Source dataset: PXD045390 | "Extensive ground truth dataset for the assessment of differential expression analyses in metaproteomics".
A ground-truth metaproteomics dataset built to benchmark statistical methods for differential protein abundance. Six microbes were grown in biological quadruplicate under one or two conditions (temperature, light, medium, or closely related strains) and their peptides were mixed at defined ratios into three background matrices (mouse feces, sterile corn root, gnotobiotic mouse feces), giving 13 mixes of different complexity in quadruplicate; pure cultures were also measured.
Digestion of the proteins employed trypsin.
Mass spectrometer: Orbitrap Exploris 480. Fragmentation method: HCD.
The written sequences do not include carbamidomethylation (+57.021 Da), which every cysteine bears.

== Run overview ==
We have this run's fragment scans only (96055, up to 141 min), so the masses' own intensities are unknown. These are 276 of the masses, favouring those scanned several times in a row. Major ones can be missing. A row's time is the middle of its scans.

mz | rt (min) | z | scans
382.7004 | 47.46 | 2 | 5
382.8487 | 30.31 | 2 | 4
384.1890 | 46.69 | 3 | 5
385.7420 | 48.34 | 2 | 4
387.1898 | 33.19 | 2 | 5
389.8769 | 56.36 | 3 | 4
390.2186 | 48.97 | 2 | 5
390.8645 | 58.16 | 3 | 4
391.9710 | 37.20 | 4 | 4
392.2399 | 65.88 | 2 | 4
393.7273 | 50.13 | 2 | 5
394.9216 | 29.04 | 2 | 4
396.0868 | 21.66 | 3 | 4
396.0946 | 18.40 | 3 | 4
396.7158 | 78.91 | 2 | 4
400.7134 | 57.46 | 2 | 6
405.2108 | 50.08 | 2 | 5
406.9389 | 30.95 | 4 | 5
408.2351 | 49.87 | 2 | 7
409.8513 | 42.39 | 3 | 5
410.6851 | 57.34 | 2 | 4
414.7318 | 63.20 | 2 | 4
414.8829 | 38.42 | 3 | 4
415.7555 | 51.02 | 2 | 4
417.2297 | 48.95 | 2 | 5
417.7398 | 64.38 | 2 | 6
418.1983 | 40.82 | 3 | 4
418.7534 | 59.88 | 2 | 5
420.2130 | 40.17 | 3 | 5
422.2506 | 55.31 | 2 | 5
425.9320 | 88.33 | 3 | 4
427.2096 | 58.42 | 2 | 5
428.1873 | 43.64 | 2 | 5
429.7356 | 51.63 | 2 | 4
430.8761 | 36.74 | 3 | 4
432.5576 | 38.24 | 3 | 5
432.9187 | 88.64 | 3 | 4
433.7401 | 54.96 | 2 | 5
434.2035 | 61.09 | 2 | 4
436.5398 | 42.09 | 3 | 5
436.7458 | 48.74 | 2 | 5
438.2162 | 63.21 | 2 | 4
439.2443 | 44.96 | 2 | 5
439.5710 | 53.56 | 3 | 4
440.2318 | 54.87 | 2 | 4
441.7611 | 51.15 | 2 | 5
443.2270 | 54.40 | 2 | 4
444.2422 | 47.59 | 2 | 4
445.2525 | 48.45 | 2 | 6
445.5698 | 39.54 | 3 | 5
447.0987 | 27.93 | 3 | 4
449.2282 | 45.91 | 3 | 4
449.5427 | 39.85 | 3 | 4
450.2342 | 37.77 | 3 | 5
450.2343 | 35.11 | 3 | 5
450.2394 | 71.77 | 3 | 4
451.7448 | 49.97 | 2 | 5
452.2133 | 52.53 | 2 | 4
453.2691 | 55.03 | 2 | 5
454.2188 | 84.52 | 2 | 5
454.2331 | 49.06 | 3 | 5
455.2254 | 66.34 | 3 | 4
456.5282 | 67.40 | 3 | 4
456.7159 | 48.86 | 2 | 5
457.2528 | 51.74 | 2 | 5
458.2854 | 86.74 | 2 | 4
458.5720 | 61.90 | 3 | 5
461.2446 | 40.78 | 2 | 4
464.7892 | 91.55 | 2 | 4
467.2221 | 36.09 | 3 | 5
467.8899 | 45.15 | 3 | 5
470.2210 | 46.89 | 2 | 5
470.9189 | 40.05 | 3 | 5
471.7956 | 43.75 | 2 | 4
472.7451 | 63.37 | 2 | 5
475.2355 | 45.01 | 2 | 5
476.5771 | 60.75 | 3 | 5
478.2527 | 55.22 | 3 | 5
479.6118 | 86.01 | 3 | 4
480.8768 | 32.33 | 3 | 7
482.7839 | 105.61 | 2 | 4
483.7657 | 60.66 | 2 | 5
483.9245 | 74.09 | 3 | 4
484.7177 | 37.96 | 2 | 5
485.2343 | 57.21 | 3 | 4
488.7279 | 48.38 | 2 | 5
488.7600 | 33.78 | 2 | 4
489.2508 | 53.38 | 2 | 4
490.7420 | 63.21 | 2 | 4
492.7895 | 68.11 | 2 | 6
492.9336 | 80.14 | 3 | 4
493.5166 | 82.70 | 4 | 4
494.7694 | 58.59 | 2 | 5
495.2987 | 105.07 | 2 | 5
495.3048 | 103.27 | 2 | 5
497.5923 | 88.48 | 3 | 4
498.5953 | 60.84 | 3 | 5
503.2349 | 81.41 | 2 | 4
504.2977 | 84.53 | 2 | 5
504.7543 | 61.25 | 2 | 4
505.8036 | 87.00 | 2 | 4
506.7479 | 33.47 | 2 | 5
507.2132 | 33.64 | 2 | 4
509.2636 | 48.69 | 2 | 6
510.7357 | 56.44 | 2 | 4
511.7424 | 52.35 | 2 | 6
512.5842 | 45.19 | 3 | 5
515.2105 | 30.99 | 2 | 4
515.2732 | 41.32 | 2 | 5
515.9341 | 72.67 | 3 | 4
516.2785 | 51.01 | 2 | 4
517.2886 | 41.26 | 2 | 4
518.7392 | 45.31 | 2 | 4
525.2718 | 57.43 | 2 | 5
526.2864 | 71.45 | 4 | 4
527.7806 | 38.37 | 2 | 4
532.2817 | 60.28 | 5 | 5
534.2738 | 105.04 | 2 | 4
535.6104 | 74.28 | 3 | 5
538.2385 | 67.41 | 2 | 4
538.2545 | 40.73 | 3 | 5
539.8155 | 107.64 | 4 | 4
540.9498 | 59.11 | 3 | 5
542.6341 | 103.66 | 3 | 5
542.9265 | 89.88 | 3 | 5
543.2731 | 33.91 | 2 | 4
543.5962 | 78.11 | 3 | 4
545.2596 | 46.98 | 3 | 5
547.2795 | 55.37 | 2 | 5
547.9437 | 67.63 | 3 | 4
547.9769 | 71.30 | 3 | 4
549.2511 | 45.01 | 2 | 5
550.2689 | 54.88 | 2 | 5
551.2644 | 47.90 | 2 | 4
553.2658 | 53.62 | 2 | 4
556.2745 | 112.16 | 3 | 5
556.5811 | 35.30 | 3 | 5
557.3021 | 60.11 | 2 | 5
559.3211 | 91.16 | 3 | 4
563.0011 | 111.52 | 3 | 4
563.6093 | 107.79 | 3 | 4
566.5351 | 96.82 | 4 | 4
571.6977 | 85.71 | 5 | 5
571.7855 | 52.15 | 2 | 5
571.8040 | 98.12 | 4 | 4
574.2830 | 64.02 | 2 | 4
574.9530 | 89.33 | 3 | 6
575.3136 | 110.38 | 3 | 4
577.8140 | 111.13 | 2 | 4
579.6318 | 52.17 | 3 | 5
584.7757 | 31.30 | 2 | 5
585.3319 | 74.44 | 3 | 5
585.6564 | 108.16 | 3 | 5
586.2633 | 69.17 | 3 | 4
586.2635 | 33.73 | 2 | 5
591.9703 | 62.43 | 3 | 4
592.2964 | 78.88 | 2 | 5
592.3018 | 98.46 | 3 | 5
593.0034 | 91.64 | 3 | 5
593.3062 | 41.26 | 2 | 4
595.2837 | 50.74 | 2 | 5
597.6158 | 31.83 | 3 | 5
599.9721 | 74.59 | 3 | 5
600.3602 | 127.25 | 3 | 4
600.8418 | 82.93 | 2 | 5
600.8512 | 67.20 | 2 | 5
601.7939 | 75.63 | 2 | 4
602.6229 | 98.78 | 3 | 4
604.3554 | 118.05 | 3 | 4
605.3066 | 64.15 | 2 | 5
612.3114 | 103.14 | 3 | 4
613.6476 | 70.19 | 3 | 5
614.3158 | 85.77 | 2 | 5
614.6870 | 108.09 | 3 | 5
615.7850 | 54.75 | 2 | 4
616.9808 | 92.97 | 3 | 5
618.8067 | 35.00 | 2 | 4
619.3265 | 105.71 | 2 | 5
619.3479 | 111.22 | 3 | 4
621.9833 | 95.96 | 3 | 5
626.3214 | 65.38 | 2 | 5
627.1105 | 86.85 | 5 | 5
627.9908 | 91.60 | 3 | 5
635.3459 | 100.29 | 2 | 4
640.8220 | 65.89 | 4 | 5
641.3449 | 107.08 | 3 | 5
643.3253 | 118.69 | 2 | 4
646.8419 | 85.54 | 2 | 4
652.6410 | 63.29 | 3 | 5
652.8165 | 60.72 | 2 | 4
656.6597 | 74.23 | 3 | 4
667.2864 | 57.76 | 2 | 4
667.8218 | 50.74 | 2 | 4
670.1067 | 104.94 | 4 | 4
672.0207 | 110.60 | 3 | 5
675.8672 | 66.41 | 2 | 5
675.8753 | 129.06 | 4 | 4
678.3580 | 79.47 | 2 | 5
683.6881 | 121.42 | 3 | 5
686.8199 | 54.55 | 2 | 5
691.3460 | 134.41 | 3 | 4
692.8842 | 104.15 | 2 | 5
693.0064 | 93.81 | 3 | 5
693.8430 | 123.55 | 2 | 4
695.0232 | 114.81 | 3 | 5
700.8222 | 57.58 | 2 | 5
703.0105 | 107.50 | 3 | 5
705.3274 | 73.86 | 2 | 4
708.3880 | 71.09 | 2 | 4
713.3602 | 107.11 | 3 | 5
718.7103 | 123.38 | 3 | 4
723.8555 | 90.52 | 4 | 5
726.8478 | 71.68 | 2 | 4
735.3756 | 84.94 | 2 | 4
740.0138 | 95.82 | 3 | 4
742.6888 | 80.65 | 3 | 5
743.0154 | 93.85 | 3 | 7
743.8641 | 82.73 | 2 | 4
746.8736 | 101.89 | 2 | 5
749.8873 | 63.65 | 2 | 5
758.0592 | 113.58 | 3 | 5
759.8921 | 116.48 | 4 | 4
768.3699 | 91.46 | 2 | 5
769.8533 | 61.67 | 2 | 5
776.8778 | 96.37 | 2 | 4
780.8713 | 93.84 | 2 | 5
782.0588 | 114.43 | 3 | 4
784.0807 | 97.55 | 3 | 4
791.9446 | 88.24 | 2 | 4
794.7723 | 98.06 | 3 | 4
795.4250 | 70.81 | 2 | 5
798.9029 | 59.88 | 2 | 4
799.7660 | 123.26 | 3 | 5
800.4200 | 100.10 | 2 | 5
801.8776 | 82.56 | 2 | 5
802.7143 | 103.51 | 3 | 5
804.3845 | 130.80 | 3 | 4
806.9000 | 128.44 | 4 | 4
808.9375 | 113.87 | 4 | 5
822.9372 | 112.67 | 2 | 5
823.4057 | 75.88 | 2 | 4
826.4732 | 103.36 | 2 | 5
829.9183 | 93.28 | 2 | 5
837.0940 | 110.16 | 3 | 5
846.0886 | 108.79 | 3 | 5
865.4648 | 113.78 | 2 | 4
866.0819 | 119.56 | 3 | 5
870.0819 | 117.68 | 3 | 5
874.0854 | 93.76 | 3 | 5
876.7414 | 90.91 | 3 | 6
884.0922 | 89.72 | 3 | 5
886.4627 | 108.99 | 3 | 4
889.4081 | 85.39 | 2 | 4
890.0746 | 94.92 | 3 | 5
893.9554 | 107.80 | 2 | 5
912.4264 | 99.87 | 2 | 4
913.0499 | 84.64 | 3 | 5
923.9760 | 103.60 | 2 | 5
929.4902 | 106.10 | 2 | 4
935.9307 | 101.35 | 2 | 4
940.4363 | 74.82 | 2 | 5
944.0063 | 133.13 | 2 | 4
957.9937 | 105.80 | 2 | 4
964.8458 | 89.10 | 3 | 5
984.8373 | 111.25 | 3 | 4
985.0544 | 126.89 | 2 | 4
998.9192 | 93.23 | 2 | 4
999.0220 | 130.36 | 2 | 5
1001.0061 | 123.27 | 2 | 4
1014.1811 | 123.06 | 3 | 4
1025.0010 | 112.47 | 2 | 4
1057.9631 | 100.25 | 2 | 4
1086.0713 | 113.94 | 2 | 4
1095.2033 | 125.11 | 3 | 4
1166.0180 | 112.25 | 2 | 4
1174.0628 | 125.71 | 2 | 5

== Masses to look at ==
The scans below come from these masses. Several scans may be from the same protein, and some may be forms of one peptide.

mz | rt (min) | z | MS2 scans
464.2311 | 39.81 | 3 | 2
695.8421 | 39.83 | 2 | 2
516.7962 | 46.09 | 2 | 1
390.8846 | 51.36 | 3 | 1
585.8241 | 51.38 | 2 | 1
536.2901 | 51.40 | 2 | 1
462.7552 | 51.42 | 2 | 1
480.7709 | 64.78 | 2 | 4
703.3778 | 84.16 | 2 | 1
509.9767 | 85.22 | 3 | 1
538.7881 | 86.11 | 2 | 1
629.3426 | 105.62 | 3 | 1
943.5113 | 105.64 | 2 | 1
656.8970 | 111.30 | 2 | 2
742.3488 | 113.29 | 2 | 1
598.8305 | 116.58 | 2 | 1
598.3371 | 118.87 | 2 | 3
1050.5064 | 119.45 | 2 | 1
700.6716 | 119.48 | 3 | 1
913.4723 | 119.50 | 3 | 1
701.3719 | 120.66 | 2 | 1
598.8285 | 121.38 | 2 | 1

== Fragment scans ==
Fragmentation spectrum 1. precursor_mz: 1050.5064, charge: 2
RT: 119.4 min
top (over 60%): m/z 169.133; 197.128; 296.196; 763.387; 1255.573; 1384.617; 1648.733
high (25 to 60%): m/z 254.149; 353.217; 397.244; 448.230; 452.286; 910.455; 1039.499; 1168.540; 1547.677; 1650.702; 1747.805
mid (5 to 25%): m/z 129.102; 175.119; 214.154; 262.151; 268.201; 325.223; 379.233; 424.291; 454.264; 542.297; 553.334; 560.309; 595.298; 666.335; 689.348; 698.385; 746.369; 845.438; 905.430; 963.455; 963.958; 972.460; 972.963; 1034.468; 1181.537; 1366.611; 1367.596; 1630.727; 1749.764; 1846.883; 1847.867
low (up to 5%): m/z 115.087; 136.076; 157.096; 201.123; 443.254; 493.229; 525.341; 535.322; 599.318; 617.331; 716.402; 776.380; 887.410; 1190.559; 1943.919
What each peak is:
y13	1648.733
y6	763.387
int. VP	197.128
y10	1255.573
y11	1384.617
int. VPV	296.196
int. VP-28	169.133
y12	1547.677
b4	353.217
y7	910.455
y14	1747.805
y8	1039.499
b3	254.149
y9	1168.540
int. PVVT	397.244
b5	452.286
y3	448.230
y2	262.151
y16(2+) 13C	972.963
int. PVVTYE	689.348
a5	424.291
y16(2+)	972.460
b6	553.334
y4	595.298
a4	325.223
a2	129.102
y1	175.119
y16-18(2+) 13C	963.958
int. PVVTY	560.309
y11-18	1366.611
b7-18	698.385
b8	845.438
y16-18(2+)	963.455
y5	666.335
y11-17	1367.596
y13-18	1630.727
b2	157.096
a6	525.341
b7	716.402
b6-18	535.322
b11	1190.559
int. VT	201.123
immonium Y	136.076
int. VTYE	493.229
y16	1943.919
Call: GVPVVTYESEEFPAFWSR
ID confidence: very high, 99%
Protein: Pseudouridine-5'-phosphate glycosidase 1 (psuG1, Q1MFZ6, Rhizobium johnstonii)

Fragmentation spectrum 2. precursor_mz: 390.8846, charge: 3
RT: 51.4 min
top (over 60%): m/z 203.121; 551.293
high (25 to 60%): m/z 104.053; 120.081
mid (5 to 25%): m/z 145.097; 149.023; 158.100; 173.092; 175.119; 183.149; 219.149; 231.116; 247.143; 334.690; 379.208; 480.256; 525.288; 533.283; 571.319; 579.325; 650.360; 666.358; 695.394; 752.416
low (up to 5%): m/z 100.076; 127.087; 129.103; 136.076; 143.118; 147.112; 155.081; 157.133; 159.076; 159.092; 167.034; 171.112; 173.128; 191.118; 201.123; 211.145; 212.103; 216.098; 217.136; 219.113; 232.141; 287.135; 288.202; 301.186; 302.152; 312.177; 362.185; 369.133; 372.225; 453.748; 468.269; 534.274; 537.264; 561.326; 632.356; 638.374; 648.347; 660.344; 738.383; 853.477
What each peak is:
immonium F	120.081
y5	525.288
a2	219.149
y8	752.416
y1	175.119
b2	247.143
y7	695.394
y4	468.269
y6	638.374
y2	312.177
int. ATGG	287.135
int. TGG	216.098
y10-18(2+)	453.748
Call: VFATGGIGGVHR
ID confidence: very high, 99%
Protein: Pseudouridine-5'-phosphate glycosidase 1 (psuG1, Q1MFZ6, Rhizobium johnstonii) (or a close relative)
Further peaks fit a co-eluting peptide: MVATFGR, charge 2, m/z 391.20; its peaks: b2 231.116, y2 232.141, b3 302.152, y3 379.208, y4 480.256, y5 551.293, y6 650.360

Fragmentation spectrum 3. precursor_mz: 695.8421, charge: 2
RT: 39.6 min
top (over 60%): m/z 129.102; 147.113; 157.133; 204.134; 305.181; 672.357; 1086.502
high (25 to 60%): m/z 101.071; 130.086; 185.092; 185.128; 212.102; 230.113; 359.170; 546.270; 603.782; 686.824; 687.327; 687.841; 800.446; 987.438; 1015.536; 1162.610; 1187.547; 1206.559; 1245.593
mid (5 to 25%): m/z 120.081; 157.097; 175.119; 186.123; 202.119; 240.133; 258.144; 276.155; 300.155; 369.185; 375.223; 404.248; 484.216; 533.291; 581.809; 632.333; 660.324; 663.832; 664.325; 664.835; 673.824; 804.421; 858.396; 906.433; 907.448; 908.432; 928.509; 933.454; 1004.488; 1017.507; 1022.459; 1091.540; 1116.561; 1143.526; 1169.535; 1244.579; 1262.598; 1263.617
What each peak is:
y2	204.134
y3	305.181
y1	147.113
y1-18	129.102
b10	1086.502
a2	157.133
b9	987.438
precursor-17(2+)	687.327
b11	1187.547
y11	1206.559
y10(2+)	546.270
y1-17	130.086
b12 13C	1245.593
b2	185.128
y11(2+)	603.782
b12	1244.579
b8	858.396
y2-18	186.123
y10	1091.540
int. VTG	258.144
y5	533.291
b3	300.155
y4	404.248
y12(2+)	660.324
y8	933.454
b11-18	1169.535
int. VTG-18	240.133
y7	804.421
y9	1004.488
Call: ALDSAERDEVTGK
ID confidence: very high, 99%
Protein: Pseudouridine-5'-phosphate glycosidase 1 (psuG1, Q1MFZ6, Rhizobium johnstonii)

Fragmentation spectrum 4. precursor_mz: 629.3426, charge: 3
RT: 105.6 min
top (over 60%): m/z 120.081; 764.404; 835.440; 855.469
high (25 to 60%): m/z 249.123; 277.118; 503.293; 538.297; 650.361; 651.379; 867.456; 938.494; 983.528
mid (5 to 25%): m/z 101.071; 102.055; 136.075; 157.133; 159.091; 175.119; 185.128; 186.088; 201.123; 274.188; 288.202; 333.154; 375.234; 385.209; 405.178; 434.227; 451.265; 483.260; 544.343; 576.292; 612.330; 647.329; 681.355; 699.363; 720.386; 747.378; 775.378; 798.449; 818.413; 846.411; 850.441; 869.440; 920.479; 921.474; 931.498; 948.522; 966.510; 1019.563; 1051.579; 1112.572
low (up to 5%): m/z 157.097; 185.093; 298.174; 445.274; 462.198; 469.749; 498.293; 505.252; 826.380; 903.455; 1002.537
What each peak is:
y7	835.440
y6	764.404
immonium F	120.081
b10	938.494
b9	867.456
y5	650.361
y4	503.293
y7-17	818.413
b7	699.363
y1	175.119
y3	375.234
immonium Q	101.071
y8	948.522
b10-17	921.474
b10-18	920.479
b7-18	681.355
int. AI-28	157.133
y9	1019.563
int. AN	186.088
int. AI	185.128
y6-17	747.378
b6	612.330
b11	1051.579
y8-17	931.498
b4	385.209
int. ANF	333.154
y2	274.188
int. LS	201.123
b9-17	850.441
b5	498.293
b3	298.174
y9-17	1002.537
b2	185.093
a2	157.097
Call: SPLSLNSPAAIANFQTVR
ID confidence: very high, 99%
Protein: Pseudouridine-5'-phosphate glycosidase 1 (psuG1, Q1MFZ6, Rhizobium johnstonii)
Further peaks fit a co-eluting peptide: FEQGFLSYLR, charge 2, m/z 630.32; its peaks: b2 277.118, y2 288.202, b3 405.178, y3 451.265, b4 462.198, y4 538.297, y5 651.379, y6 798.449, y7 855.469, y8 983.528, y9 1112.572

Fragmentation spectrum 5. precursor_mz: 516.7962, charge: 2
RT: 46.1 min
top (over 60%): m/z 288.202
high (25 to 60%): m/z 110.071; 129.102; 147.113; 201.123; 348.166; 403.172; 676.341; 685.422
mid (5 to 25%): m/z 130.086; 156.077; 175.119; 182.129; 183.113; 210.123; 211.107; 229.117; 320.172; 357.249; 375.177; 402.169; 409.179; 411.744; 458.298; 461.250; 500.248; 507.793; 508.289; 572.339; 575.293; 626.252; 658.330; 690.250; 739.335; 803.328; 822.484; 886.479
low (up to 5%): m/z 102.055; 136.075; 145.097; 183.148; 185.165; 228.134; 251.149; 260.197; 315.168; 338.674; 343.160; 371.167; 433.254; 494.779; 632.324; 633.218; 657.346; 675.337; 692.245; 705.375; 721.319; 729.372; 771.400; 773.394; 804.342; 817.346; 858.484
What each peak is: no assignments
Call: unknown

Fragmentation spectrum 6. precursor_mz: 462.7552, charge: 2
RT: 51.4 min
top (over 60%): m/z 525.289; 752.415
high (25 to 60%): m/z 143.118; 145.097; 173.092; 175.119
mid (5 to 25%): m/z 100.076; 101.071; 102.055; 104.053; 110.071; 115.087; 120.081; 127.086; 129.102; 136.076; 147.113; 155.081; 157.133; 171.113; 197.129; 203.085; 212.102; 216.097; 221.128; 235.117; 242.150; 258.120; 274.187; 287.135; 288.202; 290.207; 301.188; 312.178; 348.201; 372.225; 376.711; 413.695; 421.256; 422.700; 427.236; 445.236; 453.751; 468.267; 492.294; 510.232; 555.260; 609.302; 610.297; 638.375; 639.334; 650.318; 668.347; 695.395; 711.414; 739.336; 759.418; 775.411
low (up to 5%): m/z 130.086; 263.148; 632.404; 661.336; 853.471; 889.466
Against scan 2, this peptide measures about 246.14 Da lighter. Recurring here: scan 2's y1, y2, y4, y5, y6, y7 and y8.
What each peak is:
y5	525.289
y8	752.415
int. GI-28	143.118
y1	175.119
a2	145.097
b2	173.092
y8(2+)	376.711
b4	287.135
int. GI	171.113
y7	695.395
immonium H	110.071
y6	638.375
y9(2+)	427.236
y4	468.267
b2-18	155.081
b3-18	212.102
y2	312.178
int. TGG	216.097
precursor-18(2+)	453.751
y7(2+)	348.201
y5(2+)	263.148
y9	853.471
Call: ATGGIGGVHR
ID confidence: very high, 99%
Protein: Pseudouridine-5'-phosphate glycosidase 1 (psuG1, Q1MFZ6, Rhizobium johnstonii) (or a close relative)

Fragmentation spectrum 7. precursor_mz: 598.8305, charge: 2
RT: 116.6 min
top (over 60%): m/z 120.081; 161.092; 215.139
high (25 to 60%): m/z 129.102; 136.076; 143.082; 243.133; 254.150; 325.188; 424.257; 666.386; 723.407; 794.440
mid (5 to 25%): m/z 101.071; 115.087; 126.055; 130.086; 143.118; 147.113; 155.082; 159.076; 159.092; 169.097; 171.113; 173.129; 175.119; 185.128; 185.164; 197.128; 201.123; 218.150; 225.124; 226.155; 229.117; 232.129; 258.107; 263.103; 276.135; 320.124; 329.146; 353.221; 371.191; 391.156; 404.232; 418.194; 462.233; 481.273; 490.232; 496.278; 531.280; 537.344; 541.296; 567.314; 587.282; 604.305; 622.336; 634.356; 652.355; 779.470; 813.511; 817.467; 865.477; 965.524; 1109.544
What each peak is:
y2	161.092
a2	215.139
int. PGVA	325.188
y2-18	143.082
int. PGV	254.150
int. PGVAV	424.257
b7	666.386
b2	243.133
y6	531.280
int. PGVAVL	537.344
int. N(+0.98)AA	258.107
int. N(+0.98)AAA	329.146
b6	567.314
y3	232.129
b5	496.278
b10	965.524
y5	418.194
int. LN(+0.98)AA	371.191
b2-18	225.124
b8	779.470
Call: ELPGVAVLN(+0.98)AAAA
ID confidence: very high, 98%
Protein: Phosphoglycerate kinase (pgk, Q1MC31, Rhizobium johnstonii)

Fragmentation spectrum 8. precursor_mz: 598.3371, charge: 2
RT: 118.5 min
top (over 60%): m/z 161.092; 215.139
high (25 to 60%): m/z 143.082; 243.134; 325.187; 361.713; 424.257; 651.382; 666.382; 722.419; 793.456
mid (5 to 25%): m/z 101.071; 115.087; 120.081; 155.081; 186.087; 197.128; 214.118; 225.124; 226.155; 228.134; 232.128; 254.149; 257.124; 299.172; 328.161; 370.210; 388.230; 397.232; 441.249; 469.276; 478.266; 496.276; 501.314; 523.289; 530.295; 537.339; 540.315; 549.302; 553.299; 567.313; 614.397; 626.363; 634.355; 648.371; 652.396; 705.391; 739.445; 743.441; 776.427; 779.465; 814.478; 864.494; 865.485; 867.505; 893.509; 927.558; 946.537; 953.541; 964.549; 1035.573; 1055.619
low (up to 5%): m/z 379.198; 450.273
Compared with scan 7, the neutral mass is about 0.99 Da lighter. Recurring here: scan 7's b2, b5, b6, b7, b8, y2 and y3. Shifted by that mass: scan 7's b10 to 964.549, y6 to 530.295.
What each peak is:
y2	161.092
a2	215.139
b2	243.134
b7	666.382
int. PGVAV	424.257
y2-18	143.082
int. PGVA	325.187
b10	964.549
int. PGVAVL	537.339
int. PGV	254.149
b9	893.509
int. GVA	228.134
b8	779.465
b2-18	225.124
b6	567.313
b7-18	648.371
int. NAA	257.124
int. LNA	299.172
b5	496.276
y3	232.128
int. NAAA	328.161
b5-18	478.266
b11	1035.573
b6-18	549.302
y11	953.541
b10-18	946.537
y3-18	214.118
y6	530.295
int. LNAA	370.210
b4-18	379.198
Call: ELPGVAVLNAAAA
ID confidence: very high, 99%
Protein: Phosphoglycerate kinase (pgk, Q1MC31, Rhizobium johnstonii)
Further peaks fit a co-eluting peptide: KGAALNAIQIAELLVNR, charge 3, m/z 598.69; its peaks: y3 388.230, y4 501.314, y5 614.397, b7 626.363, b8 739.445, y6 743.441, y7 814.478, b9 867.505, y8 927.558, y9 1055.619

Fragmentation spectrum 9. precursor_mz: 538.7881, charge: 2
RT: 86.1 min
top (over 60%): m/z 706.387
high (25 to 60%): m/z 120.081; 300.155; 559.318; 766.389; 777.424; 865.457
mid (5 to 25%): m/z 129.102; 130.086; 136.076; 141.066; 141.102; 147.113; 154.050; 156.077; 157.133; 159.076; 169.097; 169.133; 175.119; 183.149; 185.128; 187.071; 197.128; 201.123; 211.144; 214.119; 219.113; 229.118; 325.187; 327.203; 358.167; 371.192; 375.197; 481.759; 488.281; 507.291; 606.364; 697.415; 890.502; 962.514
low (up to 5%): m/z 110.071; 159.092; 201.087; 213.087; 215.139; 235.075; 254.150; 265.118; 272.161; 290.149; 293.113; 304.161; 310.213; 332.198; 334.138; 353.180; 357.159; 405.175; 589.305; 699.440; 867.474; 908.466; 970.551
What each peak is:
y6	706.387
y7	777.424
y5	559.318
b3	300.155
immonium F	120.081
y4	488.281
y3	375.197
b4	371.192
y1	175.119
y8	890.502
b2	187.071
int. LA	185.128
int. LA-28	157.133
int. AF	219.113
int. DL	229.118
int. DL-28	201.123
a2	159.076
a3	272.161
int. AE	201.087
y2	304.161
int. LAF	332.198
int. AFA	290.149
b4-18	353.180
Call: ADLAFAIAER
ID confidence: very high, 99%
Protein: Pseudouridine-5'-phosphate glycosidase 1 (psuG1, Q1MFZ6, Rhizobium johnstonii)
Further peaks fit a co-eluting peptide: LPVCVGFGVK, charge 2, m/z 538.30; its peaks: y1 147.113, b2 211.144, b3 310.213, y5 507.291, y6 606.364, y7 766.389, y8 865.457, y9 962.514

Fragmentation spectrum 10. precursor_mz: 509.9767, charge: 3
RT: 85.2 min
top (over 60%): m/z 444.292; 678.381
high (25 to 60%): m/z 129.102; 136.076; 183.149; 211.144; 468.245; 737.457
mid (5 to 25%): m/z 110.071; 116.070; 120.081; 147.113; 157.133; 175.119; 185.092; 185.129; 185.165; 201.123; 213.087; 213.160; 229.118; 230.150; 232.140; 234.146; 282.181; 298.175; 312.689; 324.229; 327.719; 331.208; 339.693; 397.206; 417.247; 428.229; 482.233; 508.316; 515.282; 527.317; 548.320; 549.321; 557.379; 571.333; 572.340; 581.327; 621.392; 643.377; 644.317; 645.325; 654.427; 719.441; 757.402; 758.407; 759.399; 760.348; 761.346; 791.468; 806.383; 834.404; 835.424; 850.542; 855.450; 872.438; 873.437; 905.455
What each peak is:
y6	678.381
b7	737.457
y1-18	129.102
y4	468.245
immonium Y	136.076
y6(2+)	339.693
y5	581.327
int. PIA	282.181
y7	791.468
int. PIS	298.175
y3	397.206
y2	234.146
y1	147.113
b5	527.317
int. PISPL	508.316
b8	850.542
b6(2+)	312.689
int. PLL	324.229
b2	230.150
b7-18	719.441
int. PISPLL	621.392
Call: TKPISPLLPIAYSK
ID confidence: very high, 99%
Protein: Pseudouridine-5'-phosphate glycosidase 1 (psuG1, Q1MFZ6, Rhizobium johnstonii)

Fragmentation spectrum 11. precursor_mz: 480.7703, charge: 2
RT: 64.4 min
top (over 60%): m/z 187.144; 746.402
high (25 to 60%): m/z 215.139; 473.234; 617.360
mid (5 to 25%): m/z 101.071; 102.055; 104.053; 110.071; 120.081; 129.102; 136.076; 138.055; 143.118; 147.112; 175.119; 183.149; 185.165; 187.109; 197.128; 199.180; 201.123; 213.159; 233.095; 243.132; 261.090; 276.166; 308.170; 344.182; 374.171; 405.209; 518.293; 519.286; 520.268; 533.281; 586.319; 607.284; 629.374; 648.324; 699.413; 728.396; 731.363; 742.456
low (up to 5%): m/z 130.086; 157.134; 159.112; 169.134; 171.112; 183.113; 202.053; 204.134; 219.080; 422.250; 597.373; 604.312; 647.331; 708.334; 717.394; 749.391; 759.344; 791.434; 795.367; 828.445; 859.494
What each peak is:
a2	187.144
y6	746.402
b2	215.139
y5	617.360
y4	518.293
int. VL-28	185.165
y1	175.119
y2	276.166
b3	344.182
int. VL	213.159
int. LE	243.132
y3	405.209
y6-18	728.396
immonium E	102.055
b2-18	197.128
y7	859.494
Call: TLEVLETR
ID confidence: very high, 99%
Protein: Pseudouridine-5'-phosphate glycosidase 1 (psuG1, Q1MFZ6, Rhizobium johnstonii)
Further peaks fit a co-eluting peptide: MEIIPGDGK, charge 2, m/z 480.25; its peaks: y1 147.112, y2 204.134, b2 261.090, b3 374.171, y5 473.234, y6 586.319, y8 828.445

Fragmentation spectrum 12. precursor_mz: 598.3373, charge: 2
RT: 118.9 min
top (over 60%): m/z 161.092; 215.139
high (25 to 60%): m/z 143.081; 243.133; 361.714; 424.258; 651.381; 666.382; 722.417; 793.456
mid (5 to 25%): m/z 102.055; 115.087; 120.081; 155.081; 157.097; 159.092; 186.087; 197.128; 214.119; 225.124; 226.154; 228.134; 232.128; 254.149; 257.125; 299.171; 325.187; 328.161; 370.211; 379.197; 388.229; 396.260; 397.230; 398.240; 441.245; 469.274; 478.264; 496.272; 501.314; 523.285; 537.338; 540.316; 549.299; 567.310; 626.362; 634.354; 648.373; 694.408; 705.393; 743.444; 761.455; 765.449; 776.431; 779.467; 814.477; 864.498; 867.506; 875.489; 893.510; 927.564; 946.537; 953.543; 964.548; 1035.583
Same precursor as scan 8 and at about the same time. The peaks in common include scan 8's b7, b8, b9, b10, b11, y2, y3 and y11.
What each peak is:
y2	161.092
a2	215.139
b2	243.133
y2-18	143.081
b7	666.382
int. PGVAV	424.258
int. PGVA	325.187
b10	964.548
int. PGVAVL	537.338
b9	893.510
int. PGV	254.149
int. LN	228.134
b8	779.467
b2-18	225.124
b7-18	648.373
int. LNA	299.171
int. NAAA	328.161
b6	567.310
int. NAA	257.125
int. NA	186.087
y3	232.128
int. PG	155.081
b5-18	478.264
b5	496.272
y11	953.543
b10-18	946.537
int. LNAA	370.211
b11	1035.583
b6-18	549.299
int. AVLN	398.240
y3-18	214.119
a1	102.055
int. GV	157.097
b8-18	761.455
b4-18	379.197
Call: ELPGVAVLNAAAA
ID confidence: very high, 99%
Protein: Phosphoglycerate kinase (pgk, Q1MC31, Rhizobium johnstonii)

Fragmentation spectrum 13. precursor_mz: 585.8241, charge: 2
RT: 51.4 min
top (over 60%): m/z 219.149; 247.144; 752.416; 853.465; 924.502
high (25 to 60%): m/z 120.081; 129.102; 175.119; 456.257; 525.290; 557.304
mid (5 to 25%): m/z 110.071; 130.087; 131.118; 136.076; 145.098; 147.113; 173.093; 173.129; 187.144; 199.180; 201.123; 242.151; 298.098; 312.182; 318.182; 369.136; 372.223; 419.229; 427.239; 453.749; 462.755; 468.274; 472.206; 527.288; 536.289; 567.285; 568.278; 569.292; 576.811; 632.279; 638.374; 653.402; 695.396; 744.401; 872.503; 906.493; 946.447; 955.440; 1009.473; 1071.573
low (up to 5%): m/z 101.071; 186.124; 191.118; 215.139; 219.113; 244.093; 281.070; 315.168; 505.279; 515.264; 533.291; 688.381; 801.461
Same neutral mass as scan 2, in a different charge state and at about the same time. Shared peaks include scan 2's b2, y1, y2, y5, y6, y7 and y8.
What each peak is:
y10	924.502
a2	219.149
b2	247.144
y8	752.416
y9	853.465
immonium F	120.081
y5	525.290
y1	175.119
y7	695.396
b3	318.182
immonium H	110.071
y10(2+)	462.755
y9(2+)	427.239
y11(2+)	536.289
int. AT	173.093
y6	638.374
y2	312.182
y10-18	906.493
y11-18(2+)	527.288
y10-18(2+)	453.749
y11	1071.573
int. AT-28	145.098
b4	419.229
int. FA	219.113
int. FA-28	191.118
b6-18	515.264
Call: VFATGGIGGVHR
ID confidence: very high, 99%
Protein: Pseudouridine-5'-phosphate glycosidase 1 (psuG1, Q1MFZ6, Rhizobium johnstonii) (or a close relative)

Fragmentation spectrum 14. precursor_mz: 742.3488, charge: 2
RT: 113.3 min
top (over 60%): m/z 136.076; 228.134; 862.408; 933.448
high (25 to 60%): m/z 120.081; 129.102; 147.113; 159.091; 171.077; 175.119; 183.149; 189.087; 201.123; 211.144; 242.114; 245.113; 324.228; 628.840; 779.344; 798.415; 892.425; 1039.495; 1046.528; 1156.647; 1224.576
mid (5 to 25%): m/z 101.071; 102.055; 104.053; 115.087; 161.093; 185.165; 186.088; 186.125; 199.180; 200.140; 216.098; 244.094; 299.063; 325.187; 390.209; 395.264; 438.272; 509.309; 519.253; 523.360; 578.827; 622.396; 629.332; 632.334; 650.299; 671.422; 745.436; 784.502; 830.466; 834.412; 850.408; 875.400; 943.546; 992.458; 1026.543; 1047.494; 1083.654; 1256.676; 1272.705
What each peak is:
y1-18	129.102
y8	1039.495
immonium F	120.081
immonium W	159.091
y6	779.344
b2-18	171.077
b2	189.087
y7	892.425
y11	1224.576
y1	147.113
b3-18	242.114
y7-17	875.400
immonium M	104.053
int. AGG	186.088
y5	650.299
y2-18	186.125
immonium E	102.055
a2	161.093
Call: STAGGAFLEWMEGK
ID confidence: very high, 99%
Protein: Phosphoglycerate kinase (pgk, Q1MC31, Rhizobium johnstonii)

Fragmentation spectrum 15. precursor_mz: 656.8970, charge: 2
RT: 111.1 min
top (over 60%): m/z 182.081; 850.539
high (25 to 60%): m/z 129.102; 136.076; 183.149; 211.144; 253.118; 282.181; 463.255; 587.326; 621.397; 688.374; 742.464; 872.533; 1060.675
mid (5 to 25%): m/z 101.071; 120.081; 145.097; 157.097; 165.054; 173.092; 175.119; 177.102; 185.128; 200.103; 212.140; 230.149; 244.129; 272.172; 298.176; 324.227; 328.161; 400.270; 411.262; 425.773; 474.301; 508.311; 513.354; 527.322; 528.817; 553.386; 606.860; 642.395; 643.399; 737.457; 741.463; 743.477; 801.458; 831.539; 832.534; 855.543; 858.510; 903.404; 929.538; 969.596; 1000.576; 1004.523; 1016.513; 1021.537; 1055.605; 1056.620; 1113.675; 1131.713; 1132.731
Compared with scan 10, the neutral mass is about 215.13 Da lighter. Recurring here: scan 10's b2, b5, b7 and b8. Moved by the same mass: that scan's y3 to 182.081 (y1 here), y4 to 253.118 (y2 here), y6 to 463.255 (y4 here).
What each peak is:
b8	850.539
y1	182.081
immonium Y	136.076
y2	253.118
y4	463.255
int. PIA	282.181
int. PISPLL	621.397
b10	1060.675
b2	230.149
b9(2+)	474.301
b7	737.457
b11	1131.713
b8-18	832.534
int. PIS	298.176
int. PISPL	508.311
int. PLL	324.227
b2-18	212.140
int. ISPL	411.262
b8(2+)	425.773
b5	527.322
Call: TKPISPLLPIAY
ID confidence: very high, 99%
Protein: Pseudouridine-5'-phosphate glycosidase 1 (psuG1, Q1MFZ6, Rhizobium johnstonii)

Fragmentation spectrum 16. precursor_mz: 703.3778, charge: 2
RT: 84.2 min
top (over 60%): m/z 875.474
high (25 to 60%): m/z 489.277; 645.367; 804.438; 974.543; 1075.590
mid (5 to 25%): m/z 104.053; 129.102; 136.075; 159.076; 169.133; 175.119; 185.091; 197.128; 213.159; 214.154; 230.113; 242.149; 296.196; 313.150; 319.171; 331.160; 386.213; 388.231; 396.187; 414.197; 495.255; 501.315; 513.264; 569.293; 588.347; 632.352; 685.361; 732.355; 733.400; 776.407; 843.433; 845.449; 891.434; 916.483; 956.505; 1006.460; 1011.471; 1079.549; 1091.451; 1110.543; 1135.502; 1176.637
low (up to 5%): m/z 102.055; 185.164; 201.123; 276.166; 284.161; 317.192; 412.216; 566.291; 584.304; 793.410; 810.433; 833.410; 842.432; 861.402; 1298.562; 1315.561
What each peak is:
y9	875.474
y8	804.438
y10	974.543
y11	1075.590
y7	733.400
b3	230.113
b5-18	414.197
b2	159.076
b4-18	313.150
b6-18	513.264
y6	632.352
y1	175.119
b4	331.160
y12	1176.637
immonium M	104.053
y4	388.231
y5	501.315
b7-18	584.304
y3	317.192
int. TV	201.123
Call: TGATTVAATMIAAAR
ID confidence: very high, 99%
Protein: Pseudouridine-5'-phosphate glycosidase 1 (psuG1, Q1MFZ6, Rhizobium johnstonii)
Further peaks fit a co-eluting peptide: QLPKDDIYEDDMGVGLGSR, charge 3, m/z 703.33; its peaks: b2 242.149, y3 319.171, y5 489.277, y6 588.347, y7 645.367, y8 776.407, b7 810.433, y9 891.434, y10 1006.460, y11 1135.502, y12 1298.562

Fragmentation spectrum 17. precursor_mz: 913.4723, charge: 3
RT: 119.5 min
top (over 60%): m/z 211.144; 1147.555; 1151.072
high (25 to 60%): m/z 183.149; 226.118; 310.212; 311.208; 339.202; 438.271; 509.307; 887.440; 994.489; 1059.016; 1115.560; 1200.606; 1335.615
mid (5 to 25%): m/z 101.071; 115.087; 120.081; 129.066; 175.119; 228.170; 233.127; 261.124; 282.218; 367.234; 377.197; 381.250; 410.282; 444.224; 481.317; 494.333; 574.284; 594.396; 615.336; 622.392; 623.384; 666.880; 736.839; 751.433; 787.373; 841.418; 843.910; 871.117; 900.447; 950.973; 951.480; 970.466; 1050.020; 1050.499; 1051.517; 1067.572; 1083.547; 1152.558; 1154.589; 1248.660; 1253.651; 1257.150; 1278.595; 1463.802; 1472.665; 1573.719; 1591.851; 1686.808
What each peak is:
y10	1147.555
y21(2+)	1151.072
int. PL	211.144
int. PL-28	183.149
y8	887.440
b4	339.202
b3	226.118
b5	438.271
y22(2+)	1200.606
y20(2+)	1115.560
int. PLV	310.212
y19(2+)	1059.016
y12	1335.615
a4	311.208
b6	509.307
y18(2+)	994.489
int. APLV	381.250
y14	1573.719
y13	1472.665
b7	622.392
y8(2+)	444.224
y10(2+)	574.284
y11	1278.595
a2	101.071
y17(2+) 13C	951.480
y9	1050.499
b16	1591.851
y15(2+)	843.910
int. PY	261.124
int. PLVAL	494.333
int. PY-28	233.127
y23(2+)	1257.150
y14(2+)	787.373
y1	175.119
y17(2+)	950.973
y15	1686.808
y3	377.197
y13(2+)	736.839
b8	751.433
b2	129.066
y16(2+)	900.447
a7	594.396
Call: GAPLVALESTIITHGMPYPGNIEMAR
ID confidence: very high, 99%
Protein: Pseudouridine-5'-phosphate glycosidase 1 (psuG1, Q1MFZ6, Rhizobium johnstonii)

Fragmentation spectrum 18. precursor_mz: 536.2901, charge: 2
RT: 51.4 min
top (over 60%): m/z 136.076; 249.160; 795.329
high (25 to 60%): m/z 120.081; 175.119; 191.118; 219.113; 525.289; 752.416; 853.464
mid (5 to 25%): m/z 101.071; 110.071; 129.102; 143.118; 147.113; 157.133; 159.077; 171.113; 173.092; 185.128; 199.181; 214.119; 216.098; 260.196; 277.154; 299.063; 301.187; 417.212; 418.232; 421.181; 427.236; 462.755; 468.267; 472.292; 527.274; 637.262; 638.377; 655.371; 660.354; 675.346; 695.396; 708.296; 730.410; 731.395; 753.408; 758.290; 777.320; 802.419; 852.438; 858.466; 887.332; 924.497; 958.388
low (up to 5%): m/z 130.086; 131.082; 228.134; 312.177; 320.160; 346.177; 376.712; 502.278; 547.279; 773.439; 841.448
Against scan 2, the neutral mass is about 99.07 Da lighter. Shared peaks include that scan's y1, y2, y4, y5, y6, y7 and y8.
What each peak is:
immonium F	120.081
y9	853.464
y5	525.289
y8	752.416
b2	219.113
y1	175.119
a2	191.118
y7	695.396
y9(2+)	427.236
immonium H	110.071
y9-18(2+)	418.232
y10	924.497
y6	638.377
int. GI-28	143.118
int. GGV	214.119
int. TGG	216.098
int. TG	159.077
y4	468.267
int. GI	171.113
int. AT	173.092
y10(2+)	462.755
y2	312.177
y8(2+)	376.712
int. TG-28	131.082
b3	320.160
int. GGI	228.134
Call: FATGGIGGVHR
ID confidence: very high, 99%
Protein: Pseudouridine-5'-phosphate glycosidase 1 (psuG1, Q1MFZ6, Rhizobium johnstonii) (or a close relative)

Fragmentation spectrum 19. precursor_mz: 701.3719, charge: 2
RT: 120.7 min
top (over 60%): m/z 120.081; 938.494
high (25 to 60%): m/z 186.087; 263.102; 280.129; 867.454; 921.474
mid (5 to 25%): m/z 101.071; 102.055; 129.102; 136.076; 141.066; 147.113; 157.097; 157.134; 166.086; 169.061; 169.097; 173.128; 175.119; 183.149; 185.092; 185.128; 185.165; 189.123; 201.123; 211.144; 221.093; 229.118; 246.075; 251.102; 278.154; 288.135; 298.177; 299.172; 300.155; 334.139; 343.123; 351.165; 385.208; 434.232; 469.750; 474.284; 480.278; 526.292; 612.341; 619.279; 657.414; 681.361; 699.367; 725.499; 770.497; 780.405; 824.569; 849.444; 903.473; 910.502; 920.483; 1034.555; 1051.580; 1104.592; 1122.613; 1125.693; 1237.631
Relative to scan 4, this peptide measures about 484.28 Da lighter. Shared peaks include that scan's b2, b3, b4, b6, b7, b9, b10 and b11. Moved by the same mass: that scan's y5 to 166.086 (y1 here), y6 to 280.129 (y2 here), y7 to 351.165 (y3 here).
What each peak is:
b10	938.494
immonium F	120.081
y2	280.129
b9	867.454
int. AN	186.087
y2-17	263.102
b10-17	921.474
b10-18	920.483
b7	699.367
y1	166.086
b11	1051.580
int. AI	185.128
y3	351.165
int. LS	201.123
b6	612.341
y3-17	334.139
b12	1122.613
b12-18	1104.592
int. PL-28	183.149
b11-17	1034.555
b3	298.177
b5-18	480.278
int. PL	211.144
b7-18	681.361
int. AI-28	157.134
b4	385.208
int. PA	169.097
b2	185.092
int. LS-28	173.128
int. IAN	299.172
a10	910.502
b9-18	849.444
a2	157.097
Call: SPLSLNSPAAIANF
ID confidence: very high, 99%
Protein: Pseudouridine-5'-phosphate glycosidase 1 (psuG1, Q1MFZ6, Rhizobium johnstonii)

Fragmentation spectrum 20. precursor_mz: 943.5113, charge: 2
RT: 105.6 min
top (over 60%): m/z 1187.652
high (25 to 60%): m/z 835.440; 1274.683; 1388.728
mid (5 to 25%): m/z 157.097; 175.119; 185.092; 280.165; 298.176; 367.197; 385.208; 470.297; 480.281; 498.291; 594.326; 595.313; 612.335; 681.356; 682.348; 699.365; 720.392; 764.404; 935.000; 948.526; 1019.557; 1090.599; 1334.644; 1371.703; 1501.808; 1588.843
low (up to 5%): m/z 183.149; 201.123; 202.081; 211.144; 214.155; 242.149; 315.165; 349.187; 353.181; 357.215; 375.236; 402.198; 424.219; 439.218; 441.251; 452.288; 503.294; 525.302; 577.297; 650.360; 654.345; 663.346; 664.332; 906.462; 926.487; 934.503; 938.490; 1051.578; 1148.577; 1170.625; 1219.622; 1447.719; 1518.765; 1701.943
The same neutral mass as scan 4, at another charge and at about the same time. Recurring here: that scan's y1, y3, y4, y5, y6, y7, y8 and y9.
What each peak is:
y11	1187.652
y13	1388.728
y12	1274.683
y7	835.440
b4	385.208
b4-18	367.197
b5-18	480.281
b7	699.365
b3	298.176
y8	948.526
b6	612.335
y9	1019.557
b2	185.092
y15	1588.843
y14	1501.808
b5	498.291
a2	157.097
b3-18	280.165
y6	764.404
b7-18	681.356
precursor-17(2+)	935.000
y1	175.119
y10	1090.599
y11(2+)	594.326
a5	470.297
b6-17	595.313
y13-17	1371.703
y5	650.360
y3	375.236
b13-17	1219.622
y4	503.294
precursor-18(2+)	934.503
int. PL	211.144
int. SLN	315.165
int. SLNS	402.198
int. LS	201.123
b11	1051.578
b10	938.490
int. PL-28	183.149
a4	357.215
y11-17	1170.625
int. NS	202.081
int. PLSLN	525.302
Call: SPLSLNSPAAIANFQTVR
ID confidence: very high, 99%
Protein: Pseudouridine-5'-phosphate glycosidase 1 (psuG1, Q1MFZ6, Rhizobium johnstonii)
Further peaks fit a co-eluting peptide: QIQALDAELADPALYEK, charge 2, m/z 944.49; its peaks: b2 242.149, y3 439.218, y6 720.392, y8 906.462, y10 1148.577, y12 1334.644, y14 1518.765

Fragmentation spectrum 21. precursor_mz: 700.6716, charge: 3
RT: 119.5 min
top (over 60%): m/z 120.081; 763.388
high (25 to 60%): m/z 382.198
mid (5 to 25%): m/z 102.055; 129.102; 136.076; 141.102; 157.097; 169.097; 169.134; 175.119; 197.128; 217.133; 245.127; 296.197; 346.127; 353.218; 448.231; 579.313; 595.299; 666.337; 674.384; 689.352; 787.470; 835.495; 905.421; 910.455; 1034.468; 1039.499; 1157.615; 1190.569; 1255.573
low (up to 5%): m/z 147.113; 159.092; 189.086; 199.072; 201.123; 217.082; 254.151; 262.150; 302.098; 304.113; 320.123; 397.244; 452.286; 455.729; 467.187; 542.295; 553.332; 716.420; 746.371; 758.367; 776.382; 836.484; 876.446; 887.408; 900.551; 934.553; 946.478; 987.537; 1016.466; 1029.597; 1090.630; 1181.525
The same neutral mass as scan 1, in a different charge state and at about the same time. Recurring here: that scan's y2, y3, y4, y5, y6, y7, y8 and y10.
What each peak is:
y6	763.388
immonium F	120.081
y6(2+)	382.198
a2	129.102
immonium E	102.055
y5	666.337
y4	595.299
y7	910.455
int. VP	197.128
int. PA	169.097
int. PVVTYE	689.352
y3	448.231
y8	1039.499
int. VP-28	169.134
int. VPV	296.197
b2	157.097
int. PA-28	141.102
y2-17	245.127
immonium Y	136.076
y1	175.119
b4	353.218
y10	1255.573
int. ESE	346.127
y2	262.150
b5	452.286
y7(2+)	455.729
immonium W	159.092
b3	254.151
int. ES-28	189.086
int. ES-18	199.072
int. PVVT	397.244
int. ES	217.082
b6	553.332
int. VT	201.123
Call: GVPVVTYESEEFPAFWSR
ID confidence: very high, 99%
Protein: Pseudouridine-5'-phosphate glycosidase 1 (psuG1, Q1MFZ6, Rhizobium johnstonii)
Further peaks fit a co-eluting peptide: DGEAELLSEIGLR, charge 2, m/z 701.37; its peaks: b3 302.098, y6 674.384, y7 787.470, y8 900.551, y9 1029.597

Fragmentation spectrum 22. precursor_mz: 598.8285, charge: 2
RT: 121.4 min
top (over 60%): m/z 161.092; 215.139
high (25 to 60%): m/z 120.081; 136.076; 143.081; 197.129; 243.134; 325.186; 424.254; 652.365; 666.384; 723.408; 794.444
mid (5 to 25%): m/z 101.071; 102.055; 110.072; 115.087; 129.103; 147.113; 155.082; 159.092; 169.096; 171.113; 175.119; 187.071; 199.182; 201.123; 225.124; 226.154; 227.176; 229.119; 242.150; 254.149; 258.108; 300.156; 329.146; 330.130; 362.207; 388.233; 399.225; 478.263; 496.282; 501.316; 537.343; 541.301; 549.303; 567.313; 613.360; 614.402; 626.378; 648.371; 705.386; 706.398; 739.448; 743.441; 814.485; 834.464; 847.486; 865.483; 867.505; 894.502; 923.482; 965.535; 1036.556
The same precursor as scan 7, but 5 min later. The peaks in common include that scan's b2, b5, b6, b7, b10 and y2.
What each peak is:
y2	161.092
a2	215.139
b2	243.134
int. PGVA	325.186
y2-18	143.081
int. PGVAV	424.254
b7	666.384
int. PGV	254.149
b10	965.535
b9	894.502
int. N(+0.98)AA	258.108
int. PGVAVL	537.343
b6	567.313
b2-18	225.124
int. LN(+0.98)A	300.156
b5	496.282
b11	1036.556
b6-18	549.303
int. AVLN(+0.98)	399.225
a1	102.055
b7-18	648.371
int. N(+0.98)AAA	329.146
b5-18	478.263
Call: ELPGVAVLN(+0.98)AAAA
ID confidence: very high, 98%
Protein: Phosphoglycerate kinase (pgk, Q1MC31, Rhizobium johnstonii)

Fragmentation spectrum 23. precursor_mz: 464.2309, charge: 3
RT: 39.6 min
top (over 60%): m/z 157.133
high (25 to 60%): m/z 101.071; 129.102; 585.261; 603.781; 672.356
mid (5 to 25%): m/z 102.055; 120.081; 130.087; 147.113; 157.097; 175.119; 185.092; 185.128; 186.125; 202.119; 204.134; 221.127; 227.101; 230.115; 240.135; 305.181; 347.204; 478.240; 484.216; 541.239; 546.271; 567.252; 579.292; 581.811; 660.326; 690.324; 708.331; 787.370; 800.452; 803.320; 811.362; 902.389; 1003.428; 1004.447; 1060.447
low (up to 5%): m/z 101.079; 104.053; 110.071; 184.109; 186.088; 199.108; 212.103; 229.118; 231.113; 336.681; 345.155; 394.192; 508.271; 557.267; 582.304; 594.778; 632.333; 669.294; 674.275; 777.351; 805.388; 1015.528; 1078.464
Same neutral mass as scan 3, at another charge and at about the same time. The peaks in common include that scan's b2, y1, y2, y3, y10(2+), y11(2+) and y12(2+).
What each peak is:
a2	157.133
y11(2+)	603.781
y1-18	129.102
b2	185.128
y2	204.134
y1	147.113
y3	305.181
y10(2+)	546.271
y1-17	130.087
immonium E	102.055
y2-18	186.125
y12(2+)	660.326
y11-18(2+)	594.778
Call: ALDSAERDEVTGK
ID confidence: very high, 99%
Protein: Pseudouridine-5'-phosphate glycosidase 1 (psuG1, Q1MFZ6, Rhizobium johnstonii)
Further peaks fit a co-eluting peptide: RPDDTPETMTAR, charge 3, m/z 463.89; its peaks: y1 175.119, y3 347.204, b4 484.216, y5 579.292, b5 585.261, y6 708.331, y7 805.388, b7 811.362

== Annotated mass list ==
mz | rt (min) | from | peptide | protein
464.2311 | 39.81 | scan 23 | ALDSAERDEVTGK | psuG1
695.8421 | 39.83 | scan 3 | ALDSAERDEVTGK | psuG1
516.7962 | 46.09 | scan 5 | unknown | -
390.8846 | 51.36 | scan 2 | VFATGGIGGVHR | psuG1 (or a close relative)
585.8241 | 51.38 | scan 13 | VFATGGIGGVHR | psuG1 (or a close relative)
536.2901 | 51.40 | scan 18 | FATGGIGGVHR | psuG1 (or a close relative)
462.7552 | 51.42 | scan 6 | ATGGIGGVHR | psuG1 (or a close relative)
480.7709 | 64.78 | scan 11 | TLEVLETR | psuG1
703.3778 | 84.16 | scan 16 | TGATTVAATMIAAAR | psuG1
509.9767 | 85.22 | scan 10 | TKPISPLLPIAYSK | psuG1
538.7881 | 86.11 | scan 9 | ADLAFAIAER | psuG1
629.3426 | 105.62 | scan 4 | SPLSLNSPAAIANFQTVR | psuG1
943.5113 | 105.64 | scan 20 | SPLSLNSPAAIANFQTVR | psuG1
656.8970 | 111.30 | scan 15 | TKPISPLLPIAY | psuG1
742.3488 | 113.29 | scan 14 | STAGGAFLEWMEGK | pgk
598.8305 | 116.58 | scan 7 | ELPGVAVLN(+0.98)AAAA | pgk
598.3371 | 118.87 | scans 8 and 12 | ELPGVAVLNAAAA | pgk
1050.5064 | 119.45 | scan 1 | GVPVVTYESEEFPAFWSR | psuG1
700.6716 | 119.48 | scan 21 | GVPVVTYESEEFPAFWSR | psuG1
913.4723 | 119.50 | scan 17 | GAPLVALESTIITHGMPYPGNIEMAR | psuG1
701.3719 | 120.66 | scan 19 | SPLSLNSPAAIANF | psuG1
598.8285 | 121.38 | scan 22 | ELPGVAVLN(+0.98)AAAA | pgk

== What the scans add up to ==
- Scans 1, 2, 3, 4, 6, 9, 10, 11, 13, 15, 16, 17, 18, 19, 20, 21 and 23: 13 peptides of Pseudouridine-5'-phosphate glycosidase 1 (psuG1, Q1MFZ6, Rhizobium johnstonii). These scans cover residues 11-24, 33-58, 105-114, 116-130, 135-146, 182-207, 213-230 and 263-275 of its 317 residues. 3 of the peptides could also come from a close relative.
- Scans 7, 8, 12, 14 and 22: 2 peptides of Phosphoglycerate kinase (pgk, Q1MC31, Rhizobium johnstonii). These scans cover residues 375-401 of its 401 residues.